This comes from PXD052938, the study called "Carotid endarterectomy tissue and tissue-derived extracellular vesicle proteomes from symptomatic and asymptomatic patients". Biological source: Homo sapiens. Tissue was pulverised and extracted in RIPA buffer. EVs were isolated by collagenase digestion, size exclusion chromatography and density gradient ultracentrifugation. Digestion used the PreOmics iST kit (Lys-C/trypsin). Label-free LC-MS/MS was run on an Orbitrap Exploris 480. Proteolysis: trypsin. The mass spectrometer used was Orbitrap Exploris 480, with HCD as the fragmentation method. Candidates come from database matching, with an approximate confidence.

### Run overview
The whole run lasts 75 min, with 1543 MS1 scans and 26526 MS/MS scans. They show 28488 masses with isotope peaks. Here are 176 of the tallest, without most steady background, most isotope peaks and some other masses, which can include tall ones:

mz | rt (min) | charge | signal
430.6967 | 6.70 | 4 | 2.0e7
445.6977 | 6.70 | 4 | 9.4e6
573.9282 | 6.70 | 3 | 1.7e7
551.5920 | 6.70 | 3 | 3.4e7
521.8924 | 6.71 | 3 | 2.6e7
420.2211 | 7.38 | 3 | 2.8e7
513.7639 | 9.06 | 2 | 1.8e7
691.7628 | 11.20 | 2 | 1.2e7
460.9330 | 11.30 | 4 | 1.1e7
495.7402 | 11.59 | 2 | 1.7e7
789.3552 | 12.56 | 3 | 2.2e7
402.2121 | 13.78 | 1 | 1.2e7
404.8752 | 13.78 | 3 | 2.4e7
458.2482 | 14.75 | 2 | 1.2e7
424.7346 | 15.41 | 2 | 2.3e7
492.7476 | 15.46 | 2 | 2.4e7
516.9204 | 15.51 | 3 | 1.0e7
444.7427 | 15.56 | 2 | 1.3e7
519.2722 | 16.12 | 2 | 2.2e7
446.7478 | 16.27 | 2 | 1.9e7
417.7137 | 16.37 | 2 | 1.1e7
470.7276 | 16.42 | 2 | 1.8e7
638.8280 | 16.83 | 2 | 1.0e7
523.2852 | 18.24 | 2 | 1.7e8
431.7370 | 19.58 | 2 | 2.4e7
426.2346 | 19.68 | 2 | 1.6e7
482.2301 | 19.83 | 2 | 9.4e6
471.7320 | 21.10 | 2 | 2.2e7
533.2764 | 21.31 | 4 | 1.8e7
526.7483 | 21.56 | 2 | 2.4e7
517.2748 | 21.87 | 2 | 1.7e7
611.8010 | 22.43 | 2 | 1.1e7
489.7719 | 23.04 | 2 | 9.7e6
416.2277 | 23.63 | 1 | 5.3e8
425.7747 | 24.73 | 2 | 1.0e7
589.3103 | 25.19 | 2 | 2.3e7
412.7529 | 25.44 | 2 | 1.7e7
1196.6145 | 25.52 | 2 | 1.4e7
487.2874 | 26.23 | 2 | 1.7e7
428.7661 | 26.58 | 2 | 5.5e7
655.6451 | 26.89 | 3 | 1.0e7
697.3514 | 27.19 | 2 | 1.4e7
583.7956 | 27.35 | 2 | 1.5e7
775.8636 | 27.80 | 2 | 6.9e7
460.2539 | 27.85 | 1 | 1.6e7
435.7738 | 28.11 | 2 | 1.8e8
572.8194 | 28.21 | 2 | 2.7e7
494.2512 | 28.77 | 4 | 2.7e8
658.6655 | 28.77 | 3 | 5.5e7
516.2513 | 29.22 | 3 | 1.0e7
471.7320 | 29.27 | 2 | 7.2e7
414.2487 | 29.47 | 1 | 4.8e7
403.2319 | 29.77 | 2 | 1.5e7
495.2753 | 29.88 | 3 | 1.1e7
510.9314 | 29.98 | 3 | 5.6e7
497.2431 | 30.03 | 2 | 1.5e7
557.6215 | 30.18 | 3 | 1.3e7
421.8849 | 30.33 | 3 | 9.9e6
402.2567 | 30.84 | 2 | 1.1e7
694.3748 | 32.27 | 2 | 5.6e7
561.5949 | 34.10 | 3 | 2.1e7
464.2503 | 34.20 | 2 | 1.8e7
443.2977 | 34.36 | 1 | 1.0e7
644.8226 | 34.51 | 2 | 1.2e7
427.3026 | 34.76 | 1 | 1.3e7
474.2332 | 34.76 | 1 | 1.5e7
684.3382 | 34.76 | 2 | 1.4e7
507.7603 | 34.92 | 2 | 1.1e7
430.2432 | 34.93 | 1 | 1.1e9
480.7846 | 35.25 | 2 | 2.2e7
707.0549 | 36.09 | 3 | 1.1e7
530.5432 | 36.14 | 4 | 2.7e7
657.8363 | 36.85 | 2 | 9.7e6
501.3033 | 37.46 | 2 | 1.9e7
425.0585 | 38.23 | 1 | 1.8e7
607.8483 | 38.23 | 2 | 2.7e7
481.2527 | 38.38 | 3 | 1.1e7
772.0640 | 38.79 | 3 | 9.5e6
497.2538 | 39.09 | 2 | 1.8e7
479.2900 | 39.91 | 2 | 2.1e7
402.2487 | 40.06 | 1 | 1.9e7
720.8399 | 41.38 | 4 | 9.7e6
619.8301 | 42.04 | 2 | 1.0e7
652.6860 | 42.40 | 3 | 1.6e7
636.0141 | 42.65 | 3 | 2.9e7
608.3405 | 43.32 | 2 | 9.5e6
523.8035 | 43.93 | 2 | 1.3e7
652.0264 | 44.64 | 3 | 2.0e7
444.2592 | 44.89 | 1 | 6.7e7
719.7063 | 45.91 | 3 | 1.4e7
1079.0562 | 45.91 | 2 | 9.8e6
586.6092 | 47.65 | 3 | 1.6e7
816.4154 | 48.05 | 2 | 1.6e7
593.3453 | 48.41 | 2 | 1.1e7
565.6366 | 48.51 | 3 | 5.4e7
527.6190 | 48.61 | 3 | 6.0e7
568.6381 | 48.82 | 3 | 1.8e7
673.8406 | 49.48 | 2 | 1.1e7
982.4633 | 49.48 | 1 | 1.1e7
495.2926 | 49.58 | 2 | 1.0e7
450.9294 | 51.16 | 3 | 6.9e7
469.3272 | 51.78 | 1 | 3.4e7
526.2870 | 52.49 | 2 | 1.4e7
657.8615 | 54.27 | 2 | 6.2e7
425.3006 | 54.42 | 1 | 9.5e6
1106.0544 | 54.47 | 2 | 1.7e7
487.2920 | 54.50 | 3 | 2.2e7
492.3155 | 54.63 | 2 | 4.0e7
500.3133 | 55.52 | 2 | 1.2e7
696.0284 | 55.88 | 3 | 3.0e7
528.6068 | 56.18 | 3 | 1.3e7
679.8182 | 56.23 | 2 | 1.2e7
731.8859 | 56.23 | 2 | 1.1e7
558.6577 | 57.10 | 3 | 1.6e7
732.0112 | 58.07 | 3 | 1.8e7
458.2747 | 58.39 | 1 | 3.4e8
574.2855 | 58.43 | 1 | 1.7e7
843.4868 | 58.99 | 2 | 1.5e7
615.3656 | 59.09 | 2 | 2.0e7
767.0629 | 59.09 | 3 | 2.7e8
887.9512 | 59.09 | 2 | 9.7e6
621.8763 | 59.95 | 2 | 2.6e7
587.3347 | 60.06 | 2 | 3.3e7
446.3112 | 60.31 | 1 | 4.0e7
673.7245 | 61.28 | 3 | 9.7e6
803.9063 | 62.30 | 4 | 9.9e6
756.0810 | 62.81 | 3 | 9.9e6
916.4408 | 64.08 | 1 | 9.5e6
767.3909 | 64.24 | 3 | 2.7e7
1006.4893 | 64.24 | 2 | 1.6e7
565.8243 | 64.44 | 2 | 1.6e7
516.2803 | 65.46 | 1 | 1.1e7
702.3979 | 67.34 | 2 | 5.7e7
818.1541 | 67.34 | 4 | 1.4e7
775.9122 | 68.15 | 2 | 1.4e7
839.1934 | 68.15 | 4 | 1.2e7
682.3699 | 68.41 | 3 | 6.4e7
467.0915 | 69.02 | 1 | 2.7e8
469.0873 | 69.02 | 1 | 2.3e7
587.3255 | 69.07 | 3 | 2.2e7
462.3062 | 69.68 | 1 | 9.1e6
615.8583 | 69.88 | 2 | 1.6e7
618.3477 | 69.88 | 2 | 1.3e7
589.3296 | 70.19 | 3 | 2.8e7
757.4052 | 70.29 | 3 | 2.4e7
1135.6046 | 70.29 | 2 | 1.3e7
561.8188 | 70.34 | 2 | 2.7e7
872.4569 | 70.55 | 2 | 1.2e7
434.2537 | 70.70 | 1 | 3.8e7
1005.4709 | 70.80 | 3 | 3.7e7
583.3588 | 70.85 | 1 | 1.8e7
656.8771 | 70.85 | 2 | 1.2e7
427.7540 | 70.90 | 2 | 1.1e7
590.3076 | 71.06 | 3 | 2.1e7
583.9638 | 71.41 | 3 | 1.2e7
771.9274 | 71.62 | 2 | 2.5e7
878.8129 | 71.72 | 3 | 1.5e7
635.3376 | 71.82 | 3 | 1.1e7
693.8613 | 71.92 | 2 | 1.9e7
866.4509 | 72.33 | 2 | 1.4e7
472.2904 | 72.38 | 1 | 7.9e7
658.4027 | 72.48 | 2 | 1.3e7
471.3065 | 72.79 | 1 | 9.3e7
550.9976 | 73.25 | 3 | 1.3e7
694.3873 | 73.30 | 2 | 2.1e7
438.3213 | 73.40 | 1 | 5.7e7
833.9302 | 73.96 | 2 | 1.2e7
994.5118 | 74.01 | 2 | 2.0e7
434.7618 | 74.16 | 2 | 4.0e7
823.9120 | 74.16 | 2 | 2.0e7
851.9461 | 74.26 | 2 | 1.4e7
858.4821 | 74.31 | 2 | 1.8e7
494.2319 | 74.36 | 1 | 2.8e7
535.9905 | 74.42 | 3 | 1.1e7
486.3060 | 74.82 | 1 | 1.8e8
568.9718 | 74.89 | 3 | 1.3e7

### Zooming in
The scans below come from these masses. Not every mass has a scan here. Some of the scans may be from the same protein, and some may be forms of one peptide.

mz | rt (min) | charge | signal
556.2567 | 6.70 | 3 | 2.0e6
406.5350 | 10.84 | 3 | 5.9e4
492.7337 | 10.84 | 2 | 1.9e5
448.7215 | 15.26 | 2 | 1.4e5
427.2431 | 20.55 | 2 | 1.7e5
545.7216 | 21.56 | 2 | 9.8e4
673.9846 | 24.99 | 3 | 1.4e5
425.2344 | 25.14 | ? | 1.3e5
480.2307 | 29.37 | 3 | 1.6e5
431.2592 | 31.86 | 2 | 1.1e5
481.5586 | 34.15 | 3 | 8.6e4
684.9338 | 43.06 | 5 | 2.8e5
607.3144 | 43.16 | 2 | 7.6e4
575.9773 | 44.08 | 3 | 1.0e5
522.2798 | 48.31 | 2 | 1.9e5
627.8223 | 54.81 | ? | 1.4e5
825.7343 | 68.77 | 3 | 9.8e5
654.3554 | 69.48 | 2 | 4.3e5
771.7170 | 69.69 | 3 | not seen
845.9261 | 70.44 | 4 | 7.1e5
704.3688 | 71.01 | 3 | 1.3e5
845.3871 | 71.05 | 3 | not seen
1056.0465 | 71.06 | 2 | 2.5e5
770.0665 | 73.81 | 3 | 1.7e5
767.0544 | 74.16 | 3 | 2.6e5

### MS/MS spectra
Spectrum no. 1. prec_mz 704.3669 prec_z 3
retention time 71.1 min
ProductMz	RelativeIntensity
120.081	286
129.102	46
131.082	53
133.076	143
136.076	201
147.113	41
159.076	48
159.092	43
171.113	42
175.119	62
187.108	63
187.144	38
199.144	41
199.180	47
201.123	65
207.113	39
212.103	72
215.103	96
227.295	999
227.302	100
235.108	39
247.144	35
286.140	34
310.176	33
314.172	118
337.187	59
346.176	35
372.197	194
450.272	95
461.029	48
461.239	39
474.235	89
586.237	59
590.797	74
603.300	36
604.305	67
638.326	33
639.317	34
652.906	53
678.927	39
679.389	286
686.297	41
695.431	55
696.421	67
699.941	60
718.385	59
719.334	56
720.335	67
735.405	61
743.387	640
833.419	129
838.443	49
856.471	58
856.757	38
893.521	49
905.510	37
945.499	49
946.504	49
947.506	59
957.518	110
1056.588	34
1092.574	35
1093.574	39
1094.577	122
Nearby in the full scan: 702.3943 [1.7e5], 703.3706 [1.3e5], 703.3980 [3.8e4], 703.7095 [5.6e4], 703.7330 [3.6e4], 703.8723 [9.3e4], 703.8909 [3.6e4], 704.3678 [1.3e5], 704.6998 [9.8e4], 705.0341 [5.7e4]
Best match: SAFSVGLETYVTIPNM[Oxidation]PIR - very likely, 90%
From: Adiponectin (ADIPOQ, Q15848)
Ions assigned: [(120.081, "imm(F)"), (131.082, "a2"), (136.076, "imm(Y)"), (159.076, "b2"), (175.119, "y1"), (372.197, "y6^2"), (474.235, "b5-H2O"), (679.389, "y6-CH4SO"), (743.387, "y6"), (856.471, "y7"), (893.521, "y8-CH4SO"), (957.518, "y8"), (1056.588, "y9")]
Looks chimeric with: DVVFLLDGSEGVR [z=2] - b2 215.103, b3 314.172, b4 461.239, y6 604.305, y7 719.334, y9 945.499, y10 1092.574

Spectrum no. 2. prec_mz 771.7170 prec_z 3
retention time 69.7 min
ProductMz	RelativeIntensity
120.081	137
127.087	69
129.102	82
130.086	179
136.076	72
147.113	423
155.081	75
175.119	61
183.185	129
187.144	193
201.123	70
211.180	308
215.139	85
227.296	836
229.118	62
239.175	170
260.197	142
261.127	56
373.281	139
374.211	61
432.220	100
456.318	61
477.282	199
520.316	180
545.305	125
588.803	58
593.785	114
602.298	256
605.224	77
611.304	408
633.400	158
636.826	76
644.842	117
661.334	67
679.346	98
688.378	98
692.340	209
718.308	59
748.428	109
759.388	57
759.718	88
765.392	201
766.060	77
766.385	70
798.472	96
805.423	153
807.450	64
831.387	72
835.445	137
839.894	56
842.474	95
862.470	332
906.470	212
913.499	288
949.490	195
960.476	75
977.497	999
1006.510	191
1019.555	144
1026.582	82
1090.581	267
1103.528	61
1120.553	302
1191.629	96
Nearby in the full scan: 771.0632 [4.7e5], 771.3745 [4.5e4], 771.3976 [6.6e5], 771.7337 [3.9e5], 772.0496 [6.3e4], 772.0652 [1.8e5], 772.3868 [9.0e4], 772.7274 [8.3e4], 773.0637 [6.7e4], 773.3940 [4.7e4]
Best match: GPFTYISPSNTELTLM[Oxidation]IQER - near certain, 99%
From: Adhesion G protein-coupled receptor E5 (ADGRE5, P48960)
Ions assigned: [(120.081, "imm(F)"), (127.087, "a2"), (136.076, "imm(Y)"), (155.081, "b2"), (175.119, "y1"), (432.220, "y3"), (545.305, "y4"), (661.334, "b6-H2O"), (679.346, "b6"), (692.340, "y5"), (765.392, "y13-H2O^2"), (805.423, "y6"), (842.474, "y7-CH4SO"), (906.470, "y7"), (1006.510, "y17^2"), (1019.555, "y8")]

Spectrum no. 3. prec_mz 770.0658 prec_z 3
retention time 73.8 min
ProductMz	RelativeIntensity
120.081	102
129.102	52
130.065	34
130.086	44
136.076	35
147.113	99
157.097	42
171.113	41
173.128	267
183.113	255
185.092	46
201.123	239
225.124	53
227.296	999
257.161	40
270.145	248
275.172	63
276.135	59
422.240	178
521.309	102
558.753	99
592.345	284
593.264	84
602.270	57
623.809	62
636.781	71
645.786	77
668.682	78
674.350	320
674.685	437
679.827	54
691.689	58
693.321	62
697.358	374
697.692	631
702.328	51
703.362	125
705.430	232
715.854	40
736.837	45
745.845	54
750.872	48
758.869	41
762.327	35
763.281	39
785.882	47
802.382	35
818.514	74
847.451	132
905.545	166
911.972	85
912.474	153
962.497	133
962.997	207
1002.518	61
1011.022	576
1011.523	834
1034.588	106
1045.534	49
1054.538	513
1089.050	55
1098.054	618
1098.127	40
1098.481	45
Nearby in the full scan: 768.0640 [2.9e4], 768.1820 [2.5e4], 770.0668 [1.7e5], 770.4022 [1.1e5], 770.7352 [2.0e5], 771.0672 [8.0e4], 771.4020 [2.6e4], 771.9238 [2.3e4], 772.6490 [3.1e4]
Best match: ISSPTETERC[Carbamidomethyl]IESLIAVFQK - near certain, 99%
From: Protein S100-A11 (S100A11, P31949)
Ions assigned: [(120.081, "imm(F)"), (129.102, "y1-H2O"), (130.086, "y1-NH3"), (147.113, "y1"), (157.097, "SP-CO internal"), (171.113, "AV internal"), (173.128, "a2"), (183.113, "b2-H2O"), (185.092, "SP internal"), (201.123, "b2"), (257.161, "y2-H2O"), (270.145, "b3-H2O"), (275.172, "y2"), (276.135, "FQ internal"), (422.240, "y3"), (521.309, "y4"), (592.345, "y5"), (674.350, "y17^3"), (674.685, "y17^3 isotope"), (693.321, "b12-H2O^2"), (702.328, "b12^2"), (703.362, "y18^3"), (705.430, "y6"), (736.837, "b13-H2O^2"), (745.845, "b13^2"), (802.382, "b14^2"), (818.514, "y7"), (847.451, "y14^2"), (905.545, "y8"), (911.972, "y15^2"), (912.474, "y15^2 isotope"), (962.497, "y16^2"), (962.997, "y16^2 isotope"), (1002.518, "y17-NH3^2"), (1011.022, "y17^2"), (1011.523, "y17^2 isotope"), (1034.588, "y9"), (1045.534, "y18-H2O^2"), (1054.538, "y18^2"), (1089.050, "y19-H2O^2"), (1098.054, "y19^2")]

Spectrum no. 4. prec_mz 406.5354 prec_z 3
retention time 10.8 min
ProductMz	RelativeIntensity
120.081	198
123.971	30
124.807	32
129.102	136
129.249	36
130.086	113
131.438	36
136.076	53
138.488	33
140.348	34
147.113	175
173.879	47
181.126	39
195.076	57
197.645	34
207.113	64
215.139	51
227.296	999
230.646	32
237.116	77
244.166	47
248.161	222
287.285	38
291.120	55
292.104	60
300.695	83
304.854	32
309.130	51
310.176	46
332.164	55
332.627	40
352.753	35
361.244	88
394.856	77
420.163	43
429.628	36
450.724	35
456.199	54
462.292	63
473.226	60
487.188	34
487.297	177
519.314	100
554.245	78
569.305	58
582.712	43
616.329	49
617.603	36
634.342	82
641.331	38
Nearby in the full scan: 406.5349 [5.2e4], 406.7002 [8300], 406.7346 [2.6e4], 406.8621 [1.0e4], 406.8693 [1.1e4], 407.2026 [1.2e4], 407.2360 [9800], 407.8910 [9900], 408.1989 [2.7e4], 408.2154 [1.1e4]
Best match: GNHFQDGTITK - near certain, 99%
From: CD180 antigen (CD180, Q99467)
Ions assigned: [(120.081, "imm(F)"), (129.102, "y1-H2O"), (130.086, "y1-NH3"), (147.113, "y1"), (181.126, "y3^2"), (248.161, "y2"), (291.120, "b3-H2O"), (292.104, "b3-NH3"), (309.130, "b3"), (361.244, "y3"), (456.199, "b4"), (462.292, "y4"), (519.314, "y5"), (616.329, "y6-H2O"), (634.342, "y6")]

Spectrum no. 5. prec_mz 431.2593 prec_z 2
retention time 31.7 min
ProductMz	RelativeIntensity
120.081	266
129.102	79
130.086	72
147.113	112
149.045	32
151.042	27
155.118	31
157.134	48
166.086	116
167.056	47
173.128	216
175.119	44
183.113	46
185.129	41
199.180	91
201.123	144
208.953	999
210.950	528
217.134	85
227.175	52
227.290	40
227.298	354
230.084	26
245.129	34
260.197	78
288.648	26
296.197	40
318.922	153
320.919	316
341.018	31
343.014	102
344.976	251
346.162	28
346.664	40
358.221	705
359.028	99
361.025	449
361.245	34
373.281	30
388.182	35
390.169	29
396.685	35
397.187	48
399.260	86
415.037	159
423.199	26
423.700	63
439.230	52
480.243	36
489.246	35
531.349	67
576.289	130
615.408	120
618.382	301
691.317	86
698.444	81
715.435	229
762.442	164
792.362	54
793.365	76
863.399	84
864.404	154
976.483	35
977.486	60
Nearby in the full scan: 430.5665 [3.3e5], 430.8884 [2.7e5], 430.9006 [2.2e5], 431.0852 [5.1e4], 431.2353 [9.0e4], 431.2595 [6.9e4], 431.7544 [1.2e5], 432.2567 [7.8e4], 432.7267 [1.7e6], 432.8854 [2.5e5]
Best match: VM[Oxidation]ELLLK - very likely, 90%
From: Ankyrin-1 (ANK1, P16157) (or a close relative)
Ions assigned: [(129.102, "y1-H2O"), (130.086, "y1-NH3"), (147.113, "y1"), (183.113, "b2-CH4SO"), (260.197, "y2"), (373.281, "y3"), (399.260, "parent-CH4SO^2"), (615.408, "y5"), (698.444, "y6-CH4SO"), (762.442, "y6")]

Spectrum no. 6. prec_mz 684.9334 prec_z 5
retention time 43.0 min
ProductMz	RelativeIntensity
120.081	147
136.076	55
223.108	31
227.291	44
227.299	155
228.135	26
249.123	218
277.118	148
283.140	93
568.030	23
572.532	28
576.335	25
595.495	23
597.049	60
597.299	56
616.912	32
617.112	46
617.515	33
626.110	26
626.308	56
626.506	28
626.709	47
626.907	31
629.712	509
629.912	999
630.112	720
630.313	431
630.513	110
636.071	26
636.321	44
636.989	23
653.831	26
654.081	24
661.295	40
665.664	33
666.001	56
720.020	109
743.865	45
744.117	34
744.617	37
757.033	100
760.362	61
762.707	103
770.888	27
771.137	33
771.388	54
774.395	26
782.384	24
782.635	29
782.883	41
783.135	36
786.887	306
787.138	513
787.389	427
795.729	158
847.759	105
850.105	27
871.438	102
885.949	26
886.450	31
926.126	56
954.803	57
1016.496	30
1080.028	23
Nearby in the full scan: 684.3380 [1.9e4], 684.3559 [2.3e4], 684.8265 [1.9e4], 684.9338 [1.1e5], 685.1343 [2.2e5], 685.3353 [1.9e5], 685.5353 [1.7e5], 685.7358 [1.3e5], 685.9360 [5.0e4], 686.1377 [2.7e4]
Best match: FEPGQSYAGVVQYSHSQM[Oxidation]QEHVSLRSPSIR - very likely, 90%
From: Collagen alpha-1(VI) chain (COL6A1, P12109)
Ions assigned: [(120.081, "imm(F)"), (136.076, "imm(Y)"), (228.135, "y4-NH3^2"), (249.123, "a2"), (277.118, "b2"), (576.335, "y10^2"), (629.712, "y28^5"), (629.912, "y28^5 isotope"), (630.112, "y28^5 2nd isotope"), (630.313, "y28^5 3rd isotope"), (665.664, "y17^3"), (666.001, "y17^3 isotope"), (720.020, "y18^3"), (762.707, "y19^3"), (795.729, "y20^3"), (847.759, "y22^3"), (871.438, "y23^3"), (885.949, "y15^2"), (886.450, "y15^2 isotope"), (954.803, "y25^3"), (1016.496, "y27^3")]

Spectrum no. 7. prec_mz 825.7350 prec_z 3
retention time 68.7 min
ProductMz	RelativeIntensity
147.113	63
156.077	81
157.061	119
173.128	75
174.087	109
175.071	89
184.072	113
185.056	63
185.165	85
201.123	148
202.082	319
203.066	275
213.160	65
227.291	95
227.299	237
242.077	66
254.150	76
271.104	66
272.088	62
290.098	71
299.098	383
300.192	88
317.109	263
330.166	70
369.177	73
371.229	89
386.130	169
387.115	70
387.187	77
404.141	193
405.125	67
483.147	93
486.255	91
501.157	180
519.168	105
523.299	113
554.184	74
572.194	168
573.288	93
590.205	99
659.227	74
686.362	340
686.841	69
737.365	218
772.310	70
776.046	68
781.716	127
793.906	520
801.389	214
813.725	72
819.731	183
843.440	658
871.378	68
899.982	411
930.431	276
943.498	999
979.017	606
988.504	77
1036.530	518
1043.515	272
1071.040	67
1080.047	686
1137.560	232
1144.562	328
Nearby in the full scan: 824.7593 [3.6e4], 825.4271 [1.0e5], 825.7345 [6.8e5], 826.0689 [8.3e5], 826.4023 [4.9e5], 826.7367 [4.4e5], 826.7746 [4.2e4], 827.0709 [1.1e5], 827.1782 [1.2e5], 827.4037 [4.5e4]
Best match: GGSDSDASLVITDLTLEDYGRYK - near certain, 99%
From: Hyaluronan and proteoglycan link protein 1 (HAPLN1, P10915)
Ions assigned: [(147.113, "y1"), (173.128, "SL-CO internal"), (174.087, "a3"), (175.071, "SD-CO internal"), (184.072, "b3-H2O"), (185.056, "SD-H2O internal"), (185.165, "LV-CO internal"), (201.123, "SL internal"), (202.082, "b3"), (203.066, "SD internal"), (213.160, "LV internal"), (272.088, "SDS-H2O internal"), (290.098, "SDS internal"), (299.098, "b4-H2O"), (300.192, "SLV internal"), (317.109, "b4"), (330.166, "ITD internal"), (371.229, "ASLV internal"), (386.130, "b5-H2O"), (387.187, "DASL internal"), (404.141, "b5"), (405.125, "SDSD internal"), (501.157, "b6-H2O"), (519.168, "b6"), (523.299, "y4"), (572.194, "b7-H2O"), (590.205, "b7"), (659.227, "b8-H2O"), (686.362, "y5"), (686.841, "y11^2"), (737.365, "y12^2"), (772.310, "b9-H2O"), (793.906, "y13^2"), (801.389, "y6"), (819.731, "parent-H2O^3"), (843.440, "y14^2"), (871.378, "b10-H2O"), (899.982, "y15^2"), (930.431, "y7"), (943.498, "y16^2"), (979.017, "y17^2"), (1036.530, "y18^2"), (1043.515, "y8"), (1071.040, "y19-H2O^2"), (1080.047, "y19^2"), (1137.560, "y20^2"), (1144.562, "y9")]

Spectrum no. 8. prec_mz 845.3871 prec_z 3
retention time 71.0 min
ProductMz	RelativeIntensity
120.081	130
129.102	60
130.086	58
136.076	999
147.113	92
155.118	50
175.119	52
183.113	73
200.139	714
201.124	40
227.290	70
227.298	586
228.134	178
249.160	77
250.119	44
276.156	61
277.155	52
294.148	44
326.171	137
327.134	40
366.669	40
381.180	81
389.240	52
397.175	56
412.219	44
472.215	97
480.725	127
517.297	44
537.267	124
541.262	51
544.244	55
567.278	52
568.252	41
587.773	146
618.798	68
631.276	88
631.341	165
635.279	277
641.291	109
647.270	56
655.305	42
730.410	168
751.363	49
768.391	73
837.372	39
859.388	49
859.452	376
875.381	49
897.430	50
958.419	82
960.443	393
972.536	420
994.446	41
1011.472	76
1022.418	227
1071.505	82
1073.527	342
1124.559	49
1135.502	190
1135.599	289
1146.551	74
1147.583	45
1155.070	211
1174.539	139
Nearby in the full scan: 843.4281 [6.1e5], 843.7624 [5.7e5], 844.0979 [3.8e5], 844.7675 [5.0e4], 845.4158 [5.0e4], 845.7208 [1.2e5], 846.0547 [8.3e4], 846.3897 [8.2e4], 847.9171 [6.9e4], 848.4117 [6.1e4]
Best match: RAEDYPIDLYYLM[Dioxidation]DLSYSM[Oxidation]K - very likely, 90%
From: Integrin beta-1 (ITGB1, P05556)
Ions assigned: [(129.102, "y1-H2O"), (130.086, "y1-NH3"), (136.076, "imm(Y)"), (147.113, "y1"), (294.148, "y2"), (326.171, "PID internal"), (366.669, "b6^2"), (381.180, "y3"), (472.215, "b4"), (480.725, "b8^2"), (537.267, "b9^2"), (544.244, "y4"), (567.278, "y5-CH4SO"), (568.252, "y9^2"), (618.798, "b10^2"), (631.276, "y5"), (635.279, "b5"), (859.388, "y7"), (958.419, "y8-CH4SO"), (960.443, "b8"), (1022.418, "y8"), (1071.505, "y9-CH4SO"), (1073.527, "b9"), (1135.502, "y9")]

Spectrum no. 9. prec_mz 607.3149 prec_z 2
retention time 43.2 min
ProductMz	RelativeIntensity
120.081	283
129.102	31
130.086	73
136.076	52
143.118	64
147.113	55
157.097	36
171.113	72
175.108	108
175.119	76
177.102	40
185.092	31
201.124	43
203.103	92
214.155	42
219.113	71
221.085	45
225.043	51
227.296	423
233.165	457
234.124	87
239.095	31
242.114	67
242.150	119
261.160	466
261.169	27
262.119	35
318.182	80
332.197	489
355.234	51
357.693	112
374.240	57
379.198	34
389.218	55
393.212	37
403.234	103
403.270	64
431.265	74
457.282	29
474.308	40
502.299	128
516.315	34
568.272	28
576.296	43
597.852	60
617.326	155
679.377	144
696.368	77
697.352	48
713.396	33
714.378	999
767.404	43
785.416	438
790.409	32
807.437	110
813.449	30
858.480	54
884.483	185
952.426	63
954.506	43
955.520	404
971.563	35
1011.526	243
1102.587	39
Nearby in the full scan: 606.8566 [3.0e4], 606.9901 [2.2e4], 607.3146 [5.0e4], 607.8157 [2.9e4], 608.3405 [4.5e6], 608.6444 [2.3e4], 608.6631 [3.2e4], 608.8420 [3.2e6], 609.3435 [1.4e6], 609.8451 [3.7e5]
Best match: TTGFQYELVR - near certain, 99%
From: Meteorin-like protein (METRNL, Q641Q3)
Ions assigned: [(120.081, "imm(F)"), (136.076, "imm(Y)"), (175.108, "a2"), (175.119, "y1"), (185.092, "b2-H2O"), (203.103, "b2"), (242.114, "b3-H2O"), (516.315, "y4"), (679.377, "y5"), (790.409, "y6-NH3"), (807.437, "y6"), (954.506, "y7"), (1011.526, "y8")]

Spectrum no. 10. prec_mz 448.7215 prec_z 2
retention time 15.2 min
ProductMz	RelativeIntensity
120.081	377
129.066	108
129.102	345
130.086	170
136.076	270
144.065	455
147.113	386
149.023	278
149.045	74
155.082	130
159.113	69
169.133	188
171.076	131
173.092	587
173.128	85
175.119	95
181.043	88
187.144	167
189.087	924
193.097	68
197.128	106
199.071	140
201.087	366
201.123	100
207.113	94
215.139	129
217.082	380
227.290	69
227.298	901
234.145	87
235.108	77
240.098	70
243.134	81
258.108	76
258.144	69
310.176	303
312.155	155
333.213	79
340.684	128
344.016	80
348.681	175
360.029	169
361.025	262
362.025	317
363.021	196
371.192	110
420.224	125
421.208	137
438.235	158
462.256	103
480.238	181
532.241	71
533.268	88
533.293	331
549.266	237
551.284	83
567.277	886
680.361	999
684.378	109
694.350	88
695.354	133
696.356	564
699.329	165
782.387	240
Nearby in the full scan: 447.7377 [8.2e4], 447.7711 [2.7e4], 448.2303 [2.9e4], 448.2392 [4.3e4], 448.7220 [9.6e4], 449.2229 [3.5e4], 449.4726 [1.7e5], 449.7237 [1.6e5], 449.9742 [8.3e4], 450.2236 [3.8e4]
Best match: DTIEQYK - near certain, 99%
From: Unconventional myosin-Id (MYO1D, O94832)
Ions assigned: [(129.102, "y1-H2O"), (130.086, "y1-NH3"), (136.076, "imm(Y)"), (147.113, "y1"), (189.087, "a2"), (199.071, "b2-H2O"), (217.082, "b2"), (310.176, "y2"), (312.155, "b3-H2O"), (340.684, "y5^2"), (371.192, "IEQ internal"), (420.224, "y3-H2O"), (421.208, "y3-NH3"), (438.235, "y3"), (549.266, "y4-H2O"), (567.277, "y4"), (680.361, "y5")]

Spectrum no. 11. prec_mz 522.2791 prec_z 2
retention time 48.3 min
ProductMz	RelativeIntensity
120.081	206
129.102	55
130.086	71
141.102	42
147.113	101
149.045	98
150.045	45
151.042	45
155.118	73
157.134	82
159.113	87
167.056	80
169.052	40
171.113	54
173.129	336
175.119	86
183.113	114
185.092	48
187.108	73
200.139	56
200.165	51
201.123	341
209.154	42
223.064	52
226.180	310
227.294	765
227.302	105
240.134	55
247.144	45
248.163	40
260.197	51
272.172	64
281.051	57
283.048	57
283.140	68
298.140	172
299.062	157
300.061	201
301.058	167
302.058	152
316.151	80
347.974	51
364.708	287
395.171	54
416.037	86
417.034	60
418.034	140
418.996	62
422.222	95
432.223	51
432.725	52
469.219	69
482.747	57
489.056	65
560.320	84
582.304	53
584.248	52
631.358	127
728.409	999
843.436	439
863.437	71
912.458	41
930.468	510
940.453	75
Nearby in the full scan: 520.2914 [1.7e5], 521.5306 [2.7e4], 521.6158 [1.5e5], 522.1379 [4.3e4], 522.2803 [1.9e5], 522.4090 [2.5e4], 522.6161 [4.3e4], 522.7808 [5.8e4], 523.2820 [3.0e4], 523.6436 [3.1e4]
Best match: LSDPANWLK - near certain, 99%
From: Cadherin-2 (CDH2, P19022)
Ions assigned: [(129.102, "y1-H2O"), (130.086, "y1-NH3"), (147.113, "y1"), (173.129, "a2"), (183.113, "b2-H2O"), (201.123, "b2"), (260.197, "y2"), (283.140, "PAN internal"), (298.140, "b3-H2O"), (316.151, "b3"), (364.708, "y6^2"), (422.222, "y7^2"), (469.219, "PANW internal"), (560.320, "y4"), (582.304, "PANWL internal"), (631.358, "y5"), (728.409, "y6"), (843.436, "y7"), (912.458, "y8-H2O"), (930.468, "y8")]

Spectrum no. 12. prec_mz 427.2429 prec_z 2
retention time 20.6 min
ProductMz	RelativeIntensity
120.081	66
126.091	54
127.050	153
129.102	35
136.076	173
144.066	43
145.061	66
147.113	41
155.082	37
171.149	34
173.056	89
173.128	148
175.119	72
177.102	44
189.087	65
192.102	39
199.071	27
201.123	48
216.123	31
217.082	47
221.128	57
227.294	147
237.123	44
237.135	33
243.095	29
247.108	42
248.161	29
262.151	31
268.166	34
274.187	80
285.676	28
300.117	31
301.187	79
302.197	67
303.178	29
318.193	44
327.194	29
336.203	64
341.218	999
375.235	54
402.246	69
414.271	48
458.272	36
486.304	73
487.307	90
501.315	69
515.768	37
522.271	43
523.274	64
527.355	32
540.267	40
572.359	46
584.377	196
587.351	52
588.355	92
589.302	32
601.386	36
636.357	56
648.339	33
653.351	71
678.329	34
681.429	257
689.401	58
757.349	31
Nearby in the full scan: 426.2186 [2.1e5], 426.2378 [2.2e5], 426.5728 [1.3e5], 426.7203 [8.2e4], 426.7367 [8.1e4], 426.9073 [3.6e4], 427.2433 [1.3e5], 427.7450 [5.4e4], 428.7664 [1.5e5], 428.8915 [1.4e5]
Best match: GDPGLIGPK - near certain, 99%
From: Adiponectin (ADIPOQ, Q15848)
Ions assigned: [(129.102, "y1-H2O"), (145.061, "a2"), (147.113, "y1"), (173.056, "b2"), (268.166, "PGL internal"), (301.187, "y3"), (341.218, "y7^2"), (414.271, "y4"), (527.355, "y5"), (584.377, "y6"), (681.429, "y7")]

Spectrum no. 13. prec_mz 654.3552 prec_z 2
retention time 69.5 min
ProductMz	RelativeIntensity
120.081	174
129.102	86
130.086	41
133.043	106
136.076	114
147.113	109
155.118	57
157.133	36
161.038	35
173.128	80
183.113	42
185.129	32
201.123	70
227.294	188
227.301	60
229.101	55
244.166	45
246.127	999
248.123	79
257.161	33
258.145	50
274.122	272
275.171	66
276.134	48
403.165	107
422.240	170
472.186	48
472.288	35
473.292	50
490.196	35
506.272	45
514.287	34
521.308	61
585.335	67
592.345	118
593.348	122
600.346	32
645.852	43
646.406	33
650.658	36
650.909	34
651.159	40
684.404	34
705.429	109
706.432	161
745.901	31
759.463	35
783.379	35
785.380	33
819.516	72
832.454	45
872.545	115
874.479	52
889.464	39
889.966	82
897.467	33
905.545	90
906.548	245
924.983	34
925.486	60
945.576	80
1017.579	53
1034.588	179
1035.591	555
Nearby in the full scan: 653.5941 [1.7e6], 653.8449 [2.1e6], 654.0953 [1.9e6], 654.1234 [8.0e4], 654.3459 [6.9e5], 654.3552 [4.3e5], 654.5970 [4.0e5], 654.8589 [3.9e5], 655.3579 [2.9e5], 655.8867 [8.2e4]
Compared with scan 3, this peptide measures about 1000.48 Da lighter. The peaks in common include that scan's y1, y2, y3, y4, y5, y6, y8 and y9.
Best match: C[Carbamidomethyl]IESLIAVFQK - near certain, 99%
From: Protein S100-A11 (S100A11, P31949)
Ions assigned: [(120.081, "imm(F)"), (129.102, "y1-H2O"), (130.086, "y1-NH3"), (133.043, "a1"), (147.113, "y1"), (157.133, "IA-CO internal"), (173.128, "SL-CO internal"), (183.113, "SL-H2O internal"), (185.129, "IA internal"), (201.123, "SL internal"), (246.127, "a2"), (257.161, "y2-H2O"), (258.145, "y2-NH3"), (274.122, "b2"), (275.171, "y2"), (276.134, "FQ internal"), (403.165, "b3"), (422.240, "y3"), (472.186, "b4-H2O"), (490.196, "b4"), (521.308, "y4"), (592.345, "y5"), (705.429, "y6"), (905.545, "y8"), (1034.588, "y9")]

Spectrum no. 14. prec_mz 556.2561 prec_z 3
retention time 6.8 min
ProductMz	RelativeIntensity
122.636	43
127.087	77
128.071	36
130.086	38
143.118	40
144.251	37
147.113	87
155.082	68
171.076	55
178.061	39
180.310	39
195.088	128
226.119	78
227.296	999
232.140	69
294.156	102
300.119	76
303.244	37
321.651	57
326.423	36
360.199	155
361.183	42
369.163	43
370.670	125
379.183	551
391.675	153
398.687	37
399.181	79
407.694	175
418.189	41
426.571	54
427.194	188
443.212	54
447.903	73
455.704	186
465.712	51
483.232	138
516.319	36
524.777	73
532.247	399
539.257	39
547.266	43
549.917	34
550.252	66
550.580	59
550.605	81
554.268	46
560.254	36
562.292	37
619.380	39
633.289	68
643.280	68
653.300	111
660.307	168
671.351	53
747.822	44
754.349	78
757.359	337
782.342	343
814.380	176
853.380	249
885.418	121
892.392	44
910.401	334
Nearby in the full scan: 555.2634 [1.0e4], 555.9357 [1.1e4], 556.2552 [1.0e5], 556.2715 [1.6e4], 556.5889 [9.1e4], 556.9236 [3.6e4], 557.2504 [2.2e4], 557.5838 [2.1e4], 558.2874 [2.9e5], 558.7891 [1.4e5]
Best match: GPRGDP[Oxidation]GEAGPQGDQGR - likely, 75%
From: Collagen alpha-1(VI) chain (COL6A1, P12109), if the peptide is right
Ions assigned: [(127.087, "a2"), (155.082, "b2"), (171.076, "P[Oxidation]G internal"), (226.119, "PQ internal"), (232.140, "y2"), (294.156, "b3-NH3"), (300.119, "P[Oxidation]GE internal"), (321.651, "y6-H2O^2"), (360.199, "y3"), (370.670, "y7-NH3^2"), (379.183, "y7^2"), (391.675, "b8^2"), (398.687, "y8-H2O^2"), (399.181, "y8-NH3^2"), (407.694, "y8^2"), (418.189, "b9-H2O^2"), (427.194, "b9^2"), (443.212, "y9^2"), (455.704, "b10^2"), (483.232, "b5"), (532.247, "y5"), (539.257, "PRGDP[Oxidation] internal"), (550.252, "parent-H2O^3"), (550.580, "parent-NH3^3"), (643.280, "y6-NH3"), (653.300, "b7"), (660.307, "y6"), (754.349, "a8"), (757.359, "y7"), (782.342, "b8"), (814.380, "y8"), (853.380, "b9"), (885.418, "y9"), (892.392, "b10-H2O"), (910.401, "b10")]

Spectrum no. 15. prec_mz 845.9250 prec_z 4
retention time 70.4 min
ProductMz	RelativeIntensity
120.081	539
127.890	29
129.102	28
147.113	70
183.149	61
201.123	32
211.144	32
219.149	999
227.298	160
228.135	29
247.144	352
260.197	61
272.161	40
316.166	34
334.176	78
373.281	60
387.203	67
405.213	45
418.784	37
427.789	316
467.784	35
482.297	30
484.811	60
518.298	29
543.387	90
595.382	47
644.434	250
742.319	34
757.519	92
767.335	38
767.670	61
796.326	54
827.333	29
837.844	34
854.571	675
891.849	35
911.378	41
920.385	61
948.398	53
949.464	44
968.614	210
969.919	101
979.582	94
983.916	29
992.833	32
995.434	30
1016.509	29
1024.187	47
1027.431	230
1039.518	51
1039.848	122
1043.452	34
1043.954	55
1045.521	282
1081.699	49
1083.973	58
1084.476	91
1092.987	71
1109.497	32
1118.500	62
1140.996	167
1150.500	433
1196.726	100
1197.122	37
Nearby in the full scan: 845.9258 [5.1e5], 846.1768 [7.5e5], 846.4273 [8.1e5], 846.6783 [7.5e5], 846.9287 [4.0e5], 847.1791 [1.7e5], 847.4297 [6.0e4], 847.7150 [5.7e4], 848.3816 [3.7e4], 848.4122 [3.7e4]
Best match: FVSAIEGM[Oxidation]HPNQEDHETFVDINPLTGIILK - near certain, 99%
From: Lysosome membrane protein 2 (SCARB2, Q14108)
Ions assigned: [(120.081, "imm(F)"), (129.102, "y1-H2O"), (147.113, "y1"), (183.149, "PL-CO internal"), (211.144, "PL internal"), (219.149, "a2"), (228.135, "IN internal"), (247.144, "b2"), (260.197, "y2"), (272.161, "SAI internal"), (316.166, "b3-H2O"), (334.176, "b3"), (373.281, "y3"), (387.203, "b4-H2O"), (405.213, "b4"), (418.784, "y8-H2O^2"), (427.789, "y8^2"), (482.297, "PLTGI internal"), (484.811, "y9^2"), (518.298, "b5"), (543.387, "y5"), (595.382, "PLTGII internal"), (644.434, "y6"), (757.519, "y7"), (767.335, "b20^3"), (767.670, "b20^3 isotope"), (854.571, "y8"), (968.614, "y9"), (969.919, "b17^2"), (992.833, "y26^3"), (1016.509, "y27^3"), (1043.452, "b18^2"), (1043.954, "b18^2 isotope"), (1045.521, "y28^3"), (1081.699, "y10"), (1083.973, "b19-H2O^2"), (1084.476, "b19-NH3^2"), (1092.987, "b19^2"), (1150.500, "b20^2"), (1196.726, "y11"), (1197.122, "y21^2")]

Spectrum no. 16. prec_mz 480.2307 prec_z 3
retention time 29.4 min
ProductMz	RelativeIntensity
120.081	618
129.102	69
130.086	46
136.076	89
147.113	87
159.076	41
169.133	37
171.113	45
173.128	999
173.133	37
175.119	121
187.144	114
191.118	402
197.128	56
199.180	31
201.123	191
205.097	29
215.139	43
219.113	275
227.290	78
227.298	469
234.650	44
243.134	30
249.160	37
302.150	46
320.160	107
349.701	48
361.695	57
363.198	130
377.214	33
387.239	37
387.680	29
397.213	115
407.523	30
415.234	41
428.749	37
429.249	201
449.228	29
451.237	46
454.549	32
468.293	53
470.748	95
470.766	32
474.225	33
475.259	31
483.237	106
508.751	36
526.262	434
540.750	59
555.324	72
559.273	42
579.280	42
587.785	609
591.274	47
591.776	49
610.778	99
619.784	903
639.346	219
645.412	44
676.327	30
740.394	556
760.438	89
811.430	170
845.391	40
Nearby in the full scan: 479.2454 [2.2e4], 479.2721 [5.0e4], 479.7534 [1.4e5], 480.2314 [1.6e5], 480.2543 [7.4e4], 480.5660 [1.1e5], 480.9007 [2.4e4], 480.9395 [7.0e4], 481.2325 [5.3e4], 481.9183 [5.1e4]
Best match: SLGTDLM[Oxidation]NEMRR - likely, 75%; alternatively SLGTDLMNEM[Oxidation]RR - long shot, 20%
From: Integrin beta-1 (ITGB1, P05556)
Ions assigned, taking the likeliest candidate: [(173.128, "a2"), (175.119, "y1"), (201.123, "b2"), (451.237, "y7-CH4SO^2"), (483.237, "y7^2"), (508.751, "y8-CH4SO^2"), (540.750, "y8^2"), (559.273, "y9-CH4SO^2"), (587.785, "y10-CH4SO^2"), (591.274, "y9^2"), (591.776, "y9^2 isotope"), (610.778, "y10-H2O^2"), (619.784, "y10^2"), (676.327, "y11^2")]
Looks chimeric with: FATLYSTR [z=2] - b2 219.113, b3 320.160, y3 363.198, y4 526.262, y5 639.346, y6 740.394, y7 811.430

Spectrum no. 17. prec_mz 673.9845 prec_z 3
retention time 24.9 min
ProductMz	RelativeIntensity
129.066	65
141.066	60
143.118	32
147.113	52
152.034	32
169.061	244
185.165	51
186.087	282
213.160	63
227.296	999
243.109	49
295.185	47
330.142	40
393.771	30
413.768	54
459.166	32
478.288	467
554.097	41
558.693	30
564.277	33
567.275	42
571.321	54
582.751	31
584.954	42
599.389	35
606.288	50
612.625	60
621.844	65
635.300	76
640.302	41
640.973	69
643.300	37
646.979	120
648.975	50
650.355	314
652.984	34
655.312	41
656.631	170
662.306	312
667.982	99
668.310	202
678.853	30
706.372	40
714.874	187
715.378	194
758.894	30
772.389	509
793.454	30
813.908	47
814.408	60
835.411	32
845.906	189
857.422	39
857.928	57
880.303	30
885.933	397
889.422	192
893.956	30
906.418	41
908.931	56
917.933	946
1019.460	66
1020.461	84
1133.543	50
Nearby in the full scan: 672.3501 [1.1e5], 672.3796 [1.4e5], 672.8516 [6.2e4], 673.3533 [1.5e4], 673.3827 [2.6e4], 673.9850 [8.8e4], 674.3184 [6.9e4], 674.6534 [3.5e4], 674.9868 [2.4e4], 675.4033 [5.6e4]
Best match: GQGSM[Oxidation]DEGTADERAPLIRT - near certain, 99%
From: Lysosome membrane protein 2 (SCARB2, Q14108)
Ions assigned: [(169.061, "b2-NH3"), (186.087, "b2"), (243.109, "b3"), (330.142, "b4"), (413.768, "y7^2"), (459.166, "b5-H2O"), (478.288, "y8^2"), (571.321, "y10^2"), (599.389, "y5"), (621.844, "y11^2"), (650.355, "y12^2"), (667.982, "parent-H2O^3"), (668.310, "parent-NH3^3"), (714.874, "y13^2"), (715.378, "y13^2 isotope"), (772.389, "y14^2"), (813.908, "y15-CH4SO^2"), (814.408, "y15-CH4SO^2 isotope"), (845.906, "y15^2"), (857.422, "y16-CH4SO^2"), (857.928, "y16-CH4SO^2 isotope"), (885.933, "y17-CH4SO^2"), (889.422, "y16^2"), (908.931, "y17-H2O^2"), (917.933, "y17^2")]

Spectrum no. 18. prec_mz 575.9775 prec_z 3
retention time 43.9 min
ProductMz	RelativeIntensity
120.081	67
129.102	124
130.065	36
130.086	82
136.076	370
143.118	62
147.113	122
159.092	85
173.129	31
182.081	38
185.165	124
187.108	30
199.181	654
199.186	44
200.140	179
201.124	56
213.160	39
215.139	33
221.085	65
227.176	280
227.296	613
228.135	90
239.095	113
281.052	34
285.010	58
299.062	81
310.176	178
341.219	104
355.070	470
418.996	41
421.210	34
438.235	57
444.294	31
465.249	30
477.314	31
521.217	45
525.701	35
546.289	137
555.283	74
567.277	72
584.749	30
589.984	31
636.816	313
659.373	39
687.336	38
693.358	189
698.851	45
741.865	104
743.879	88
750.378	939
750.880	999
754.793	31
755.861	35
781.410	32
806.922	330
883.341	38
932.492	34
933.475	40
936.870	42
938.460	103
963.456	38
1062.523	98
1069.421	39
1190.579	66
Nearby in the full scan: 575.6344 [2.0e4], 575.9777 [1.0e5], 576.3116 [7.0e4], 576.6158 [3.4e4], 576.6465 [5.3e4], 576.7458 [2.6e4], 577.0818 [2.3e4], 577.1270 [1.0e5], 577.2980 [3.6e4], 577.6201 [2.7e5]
Relative to scan 10, the neutral mass is about 829.48 Da heavier. Recurring here: scan 10's y1, y2, y3 and y4.
Best match: LLNIYGRDTIEQYK - near certain, 99%
From: Unconventional myosin-Id (MYO1D, O94832)
Ions assigned: [(129.102, "y1-H2O"), (130.086, "y1-NH3"), (136.076, "imm(Y)"), (147.113, "y1"), (199.181, "a2"), (200.140, "LN-CO internal"), (215.139, "TI internal"), (227.176, "b2"), (228.135, "LN internal"), (310.176, "y2"), (341.219, "b3"), (421.210, "y3-NH3"), (438.235, "y3"), (555.283, "y9^2"), (567.277, "y4"), (636.816, "y10^2"), (693.358, "y11^2"), (741.865, "y12-NH3^2"), (750.378, "y12^2"), (750.880, "y12^2 isotope"), (781.410, "y6"), (806.922, "y13^2")]

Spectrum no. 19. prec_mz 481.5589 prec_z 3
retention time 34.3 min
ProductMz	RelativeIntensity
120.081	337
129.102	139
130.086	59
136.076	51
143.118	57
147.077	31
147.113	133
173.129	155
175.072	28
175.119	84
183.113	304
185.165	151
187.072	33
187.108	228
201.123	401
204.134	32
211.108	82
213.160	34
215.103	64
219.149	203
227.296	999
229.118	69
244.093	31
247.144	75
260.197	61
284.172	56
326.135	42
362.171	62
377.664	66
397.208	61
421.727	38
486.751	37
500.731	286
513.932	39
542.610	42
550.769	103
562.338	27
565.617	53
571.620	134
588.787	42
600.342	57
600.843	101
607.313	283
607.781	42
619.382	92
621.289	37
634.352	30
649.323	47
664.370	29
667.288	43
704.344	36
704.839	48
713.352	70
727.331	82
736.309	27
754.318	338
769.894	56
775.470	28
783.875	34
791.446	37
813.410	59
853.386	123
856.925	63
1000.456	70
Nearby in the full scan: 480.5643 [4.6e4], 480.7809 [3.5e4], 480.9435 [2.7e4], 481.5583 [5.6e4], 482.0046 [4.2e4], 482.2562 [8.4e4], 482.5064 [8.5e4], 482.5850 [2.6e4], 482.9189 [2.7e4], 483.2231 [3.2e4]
Best match: EVDVFVSM[Dioxidation]GYHK - very likely, 90%
From: Hyaluronan and proteoglycan link protein 1 (HAPLN1, P10915)
Ions assigned: [(120.081, "imm(F)"), (129.102, "y1-H2O"), (130.086, "y1-NH3"), (136.076, "imm(Y)"), (147.113, "y1"), (201.123, "a2"), (211.108, "b2-H2O"), (229.118, "b2"), (284.172, "y2"), (326.135, "b3-H2O"), (362.171, "DVF internal"), (377.664, "y6^2"), (500.731, "y8^2"), (607.781, "y10^2"), (667.288, "y5"), (736.309, "y6-H2O"), (754.318, "y6"), (853.386, "y7"), (1000.456, "y8")]

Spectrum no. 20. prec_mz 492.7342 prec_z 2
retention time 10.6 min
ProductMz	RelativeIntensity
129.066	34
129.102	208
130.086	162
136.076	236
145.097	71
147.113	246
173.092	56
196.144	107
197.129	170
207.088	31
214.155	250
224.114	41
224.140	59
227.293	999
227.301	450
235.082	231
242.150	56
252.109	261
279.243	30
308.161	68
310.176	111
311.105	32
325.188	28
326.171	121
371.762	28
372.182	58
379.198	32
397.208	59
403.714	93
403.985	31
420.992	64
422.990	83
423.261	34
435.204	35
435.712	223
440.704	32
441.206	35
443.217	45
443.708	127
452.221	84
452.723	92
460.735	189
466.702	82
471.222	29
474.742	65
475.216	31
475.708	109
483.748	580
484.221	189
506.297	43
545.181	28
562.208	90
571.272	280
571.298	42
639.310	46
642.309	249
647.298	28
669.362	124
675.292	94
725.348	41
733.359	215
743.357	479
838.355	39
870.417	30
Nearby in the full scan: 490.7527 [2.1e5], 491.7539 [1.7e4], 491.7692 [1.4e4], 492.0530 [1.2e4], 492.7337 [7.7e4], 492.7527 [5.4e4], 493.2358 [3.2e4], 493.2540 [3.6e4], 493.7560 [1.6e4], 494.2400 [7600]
Best match: NHYM[Oxidation]LYK - near certain, 99%
From: Integrin beta-5 (ITGB5, P18084)
Ions assigned: [(129.102, "y1-H2O"), (130.086, "y1-NH3"), (136.076, "imm(Y)"), (147.113, "y1"), (224.114, "a2"), (235.082, "b2-NH3"), (252.109, "b2"), (310.176, "y2"), (403.714, "y6-CH4SO^2"), (423.261, "y3"), (435.712, "y6^2"), (460.735, "parent-CH4SO^2"), (484.221, "parent-NH3^2"), (506.297, "y4-CH4SO"), (545.181, "b4-NH3"), (562.208, "b4"), (647.298, "a5"), (669.362, "y5-CH4SO"), (675.292, "b5"), (733.359, "y5"), (838.355, "b6"), (870.417, "y6")]

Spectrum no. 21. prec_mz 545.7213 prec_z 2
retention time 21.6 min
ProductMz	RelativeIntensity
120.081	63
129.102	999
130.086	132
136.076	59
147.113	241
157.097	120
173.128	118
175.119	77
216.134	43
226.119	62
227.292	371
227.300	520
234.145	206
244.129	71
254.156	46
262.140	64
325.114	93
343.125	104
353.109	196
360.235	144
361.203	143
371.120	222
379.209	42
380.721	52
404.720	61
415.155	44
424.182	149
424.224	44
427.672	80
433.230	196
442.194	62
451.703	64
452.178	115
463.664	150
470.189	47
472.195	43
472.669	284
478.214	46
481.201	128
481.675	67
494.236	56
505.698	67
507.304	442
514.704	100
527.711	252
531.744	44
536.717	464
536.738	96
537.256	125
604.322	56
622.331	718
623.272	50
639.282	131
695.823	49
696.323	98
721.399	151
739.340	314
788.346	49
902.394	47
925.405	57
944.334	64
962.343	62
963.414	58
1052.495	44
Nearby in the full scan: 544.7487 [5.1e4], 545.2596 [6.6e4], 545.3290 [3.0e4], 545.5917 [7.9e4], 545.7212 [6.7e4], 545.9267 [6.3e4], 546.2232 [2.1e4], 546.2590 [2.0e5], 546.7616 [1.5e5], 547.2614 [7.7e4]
Best match: KMFC[Carbamidomethyl]DM[Oxidation]DK - toss-up, 50%; alternatively KM[Oxidation]FC[Carbamidomethyl]DMDK - toss-up, 40%
From: Tripartite motif-containing protein 43B (TRIM43B, A6NCK2) (or a close relative)
Ions assigned, taking the likeliest candidate: [(120.081, "imm(F)"), (129.102, "y1-H2O"), (130.086, "y1-NH3"), (147.113, "y1"), (244.129, "y2-H2O"), (262.140, "y2"), (415.155, "b6^2"), (463.664, "b7-H2O^2"), (472.669, "b7^2"), (481.675, "y7^2"), (536.717, "parent-H2O^2"), (944.334, "b7"), (962.343, "y7")]

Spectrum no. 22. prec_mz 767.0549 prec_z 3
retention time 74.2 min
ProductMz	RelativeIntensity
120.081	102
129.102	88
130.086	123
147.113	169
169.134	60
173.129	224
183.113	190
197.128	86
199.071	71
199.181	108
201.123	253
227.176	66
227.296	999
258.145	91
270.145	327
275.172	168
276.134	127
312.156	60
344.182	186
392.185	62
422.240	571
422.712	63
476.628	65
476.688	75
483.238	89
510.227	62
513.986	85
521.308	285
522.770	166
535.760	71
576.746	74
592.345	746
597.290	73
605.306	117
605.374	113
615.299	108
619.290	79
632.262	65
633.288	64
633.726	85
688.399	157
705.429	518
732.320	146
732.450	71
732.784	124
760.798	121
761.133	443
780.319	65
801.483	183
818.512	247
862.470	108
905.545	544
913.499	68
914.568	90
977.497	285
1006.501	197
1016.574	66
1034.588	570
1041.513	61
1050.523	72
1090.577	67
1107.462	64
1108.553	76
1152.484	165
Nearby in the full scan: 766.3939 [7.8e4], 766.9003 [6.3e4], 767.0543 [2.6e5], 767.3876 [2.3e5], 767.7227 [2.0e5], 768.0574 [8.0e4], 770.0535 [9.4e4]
Relative to scan 3, this peptide measures about 9.03 Da lighter. Recurring here: that scan's y2, y3, y4, y5, y6, y7, y8 and y9. Moved by the same mass, divided by the ion's charge: that scan's y17^2 to 1006.501.
Best match: ISSPTETERC[Trioxidation]IESLIAVFQK - very likely, 85%
From: Protein S100-A11 (S100A11, P31949)
Ions assigned: [(120.081, "imm(F)"), (129.102, "y1-H2O"), (130.086, "y1-NH3"), (147.113, "y1"), (173.129, "a2"), (183.113, "b2-H2O"), (199.181, "LI-CO internal"), (201.123, "b2"), (227.176, "LI internal"), (258.145, "y2-NH3"), (270.145, "b3-H2O"), (275.172, "y2"), (276.134, "FQ internal"), (422.240, "y3"), (521.308, "y4"), (576.746, "b10^2"), (592.345, "y5"), (597.290, "b6-H2O"), (615.299, "b6"), (633.288, "b11^2"), (688.399, "y6-NH3"), (705.429, "y6"), (732.320, "b13-H2O^2"), (801.483, "y7-NH3"), (818.512, "y7"), (905.545, "y8"), (1006.501, "y17^2"), (1016.574, "y9-H2O"), (1034.588, "y9"), (1041.513, "y18-NH3^2"), (1152.484, "b10")]

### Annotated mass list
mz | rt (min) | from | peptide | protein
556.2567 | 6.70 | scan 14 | GPRGDP[Oxidation]GEAGPQGDQGR (uncertain) | COL6A1, if the peptide is right
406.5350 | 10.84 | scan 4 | GNHFQDGTITK | CD180
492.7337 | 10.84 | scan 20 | NHYM[Oxidation]LYK | ITGB5
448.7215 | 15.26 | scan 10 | DTIEQYK | MYO1D
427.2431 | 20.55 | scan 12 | GDPGLIGPK | ADIPOQ
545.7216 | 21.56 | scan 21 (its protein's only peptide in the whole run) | KMFC[Carbamidomethyl]DM[Oxidation]DK (site uncertain) | TRIM43B (or a close relative) (rests on one peptide)
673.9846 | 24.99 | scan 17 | GQGSM[Oxidation]DEGTADERAPLIRT | SCARB2
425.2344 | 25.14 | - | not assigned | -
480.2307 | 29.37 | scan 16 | SLGTDLM[Oxidation]NEMRR (site uncertain) | ITGB1
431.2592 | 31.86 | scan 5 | VM[Oxidation]ELLLK | ANK1 (or a close relative)
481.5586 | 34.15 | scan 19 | EVDVFVSM[Dioxidation]GYHK | HAPLN1
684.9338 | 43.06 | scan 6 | FEPGQSYAGVVQYSHSQM[Oxidation]QEHVSLRSPSIR | COL6A1
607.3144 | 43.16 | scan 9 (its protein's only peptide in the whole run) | TTGFQYELVR | METRNL (rests on one peptide)
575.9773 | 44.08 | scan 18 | LLNIYGRDTIEQYK | MYO1D
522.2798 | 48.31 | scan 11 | LSDPANWLK | CDH2
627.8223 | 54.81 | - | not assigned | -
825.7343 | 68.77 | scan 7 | GGSDSDASLVITDLTLEDYGRYK | HAPLN1
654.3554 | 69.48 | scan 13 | C[Carbamidomethyl]IESLIAVFQK | S100A11
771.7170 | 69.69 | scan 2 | GPFTYISPSNTELTLM[Oxidation]IQER | ADGRE5
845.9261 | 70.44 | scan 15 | FVSAIEGM[Oxidation]HPNQEDHETFVDINPLTGIILK | SCARB2
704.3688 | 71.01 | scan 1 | SAFSVGLETYVTIPNM[Oxidation]PIR | ADIPOQ
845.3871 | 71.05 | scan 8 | RAEDYPIDLYYLM[Dioxidation]DLSYSM[Oxidation]K | ITGB1
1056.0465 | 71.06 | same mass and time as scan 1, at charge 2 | SAFSVGLETYVTIPNM[Oxidation]PIR | ADIPOQ
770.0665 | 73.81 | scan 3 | ISSPTETERC[Carbamidomethyl]IESLIAVFQK | S100A11
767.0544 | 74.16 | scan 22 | ISSPTETERC[Trioxidation]IESLIAVFQK | S100A11

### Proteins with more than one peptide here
- Scans 1 and 12: 2 peptides of Adiponectin (ADIPOQ, Q15848). These scans cover residues 69-77 and 113-131 of its 244 residues.
- Scans 3, 13 and 22: 2 peptides of Protein S100-A11 (S100A11, P31949). These scans cover residues 4-23 of its 105 residues.
- Scans 7 and 19: 2 peptides of Hyaluronan and proteoglycan link protein 1 (HAPLN1, P10915). These scans cover residues 91-102 and 116-138 of its 354 residues.
- Scans 8 and 16: 2 peptides of Integrin beta-1 (ITGB1, P05556). These scans cover residues 137-156 and 164-175 of its 798 residues.
- Scans 10 and 18: 2 peptides of Unconventional myosin-Id (MYO1D, O94832). These scans cover residues 54-67 of its 1006 residues.
- Scans 15 and 17: 2 peptides of Lysosome membrane protein 2 (SCARB2, Q14108). These scans cover residues 349-378 and 460-478 of its 478 residues.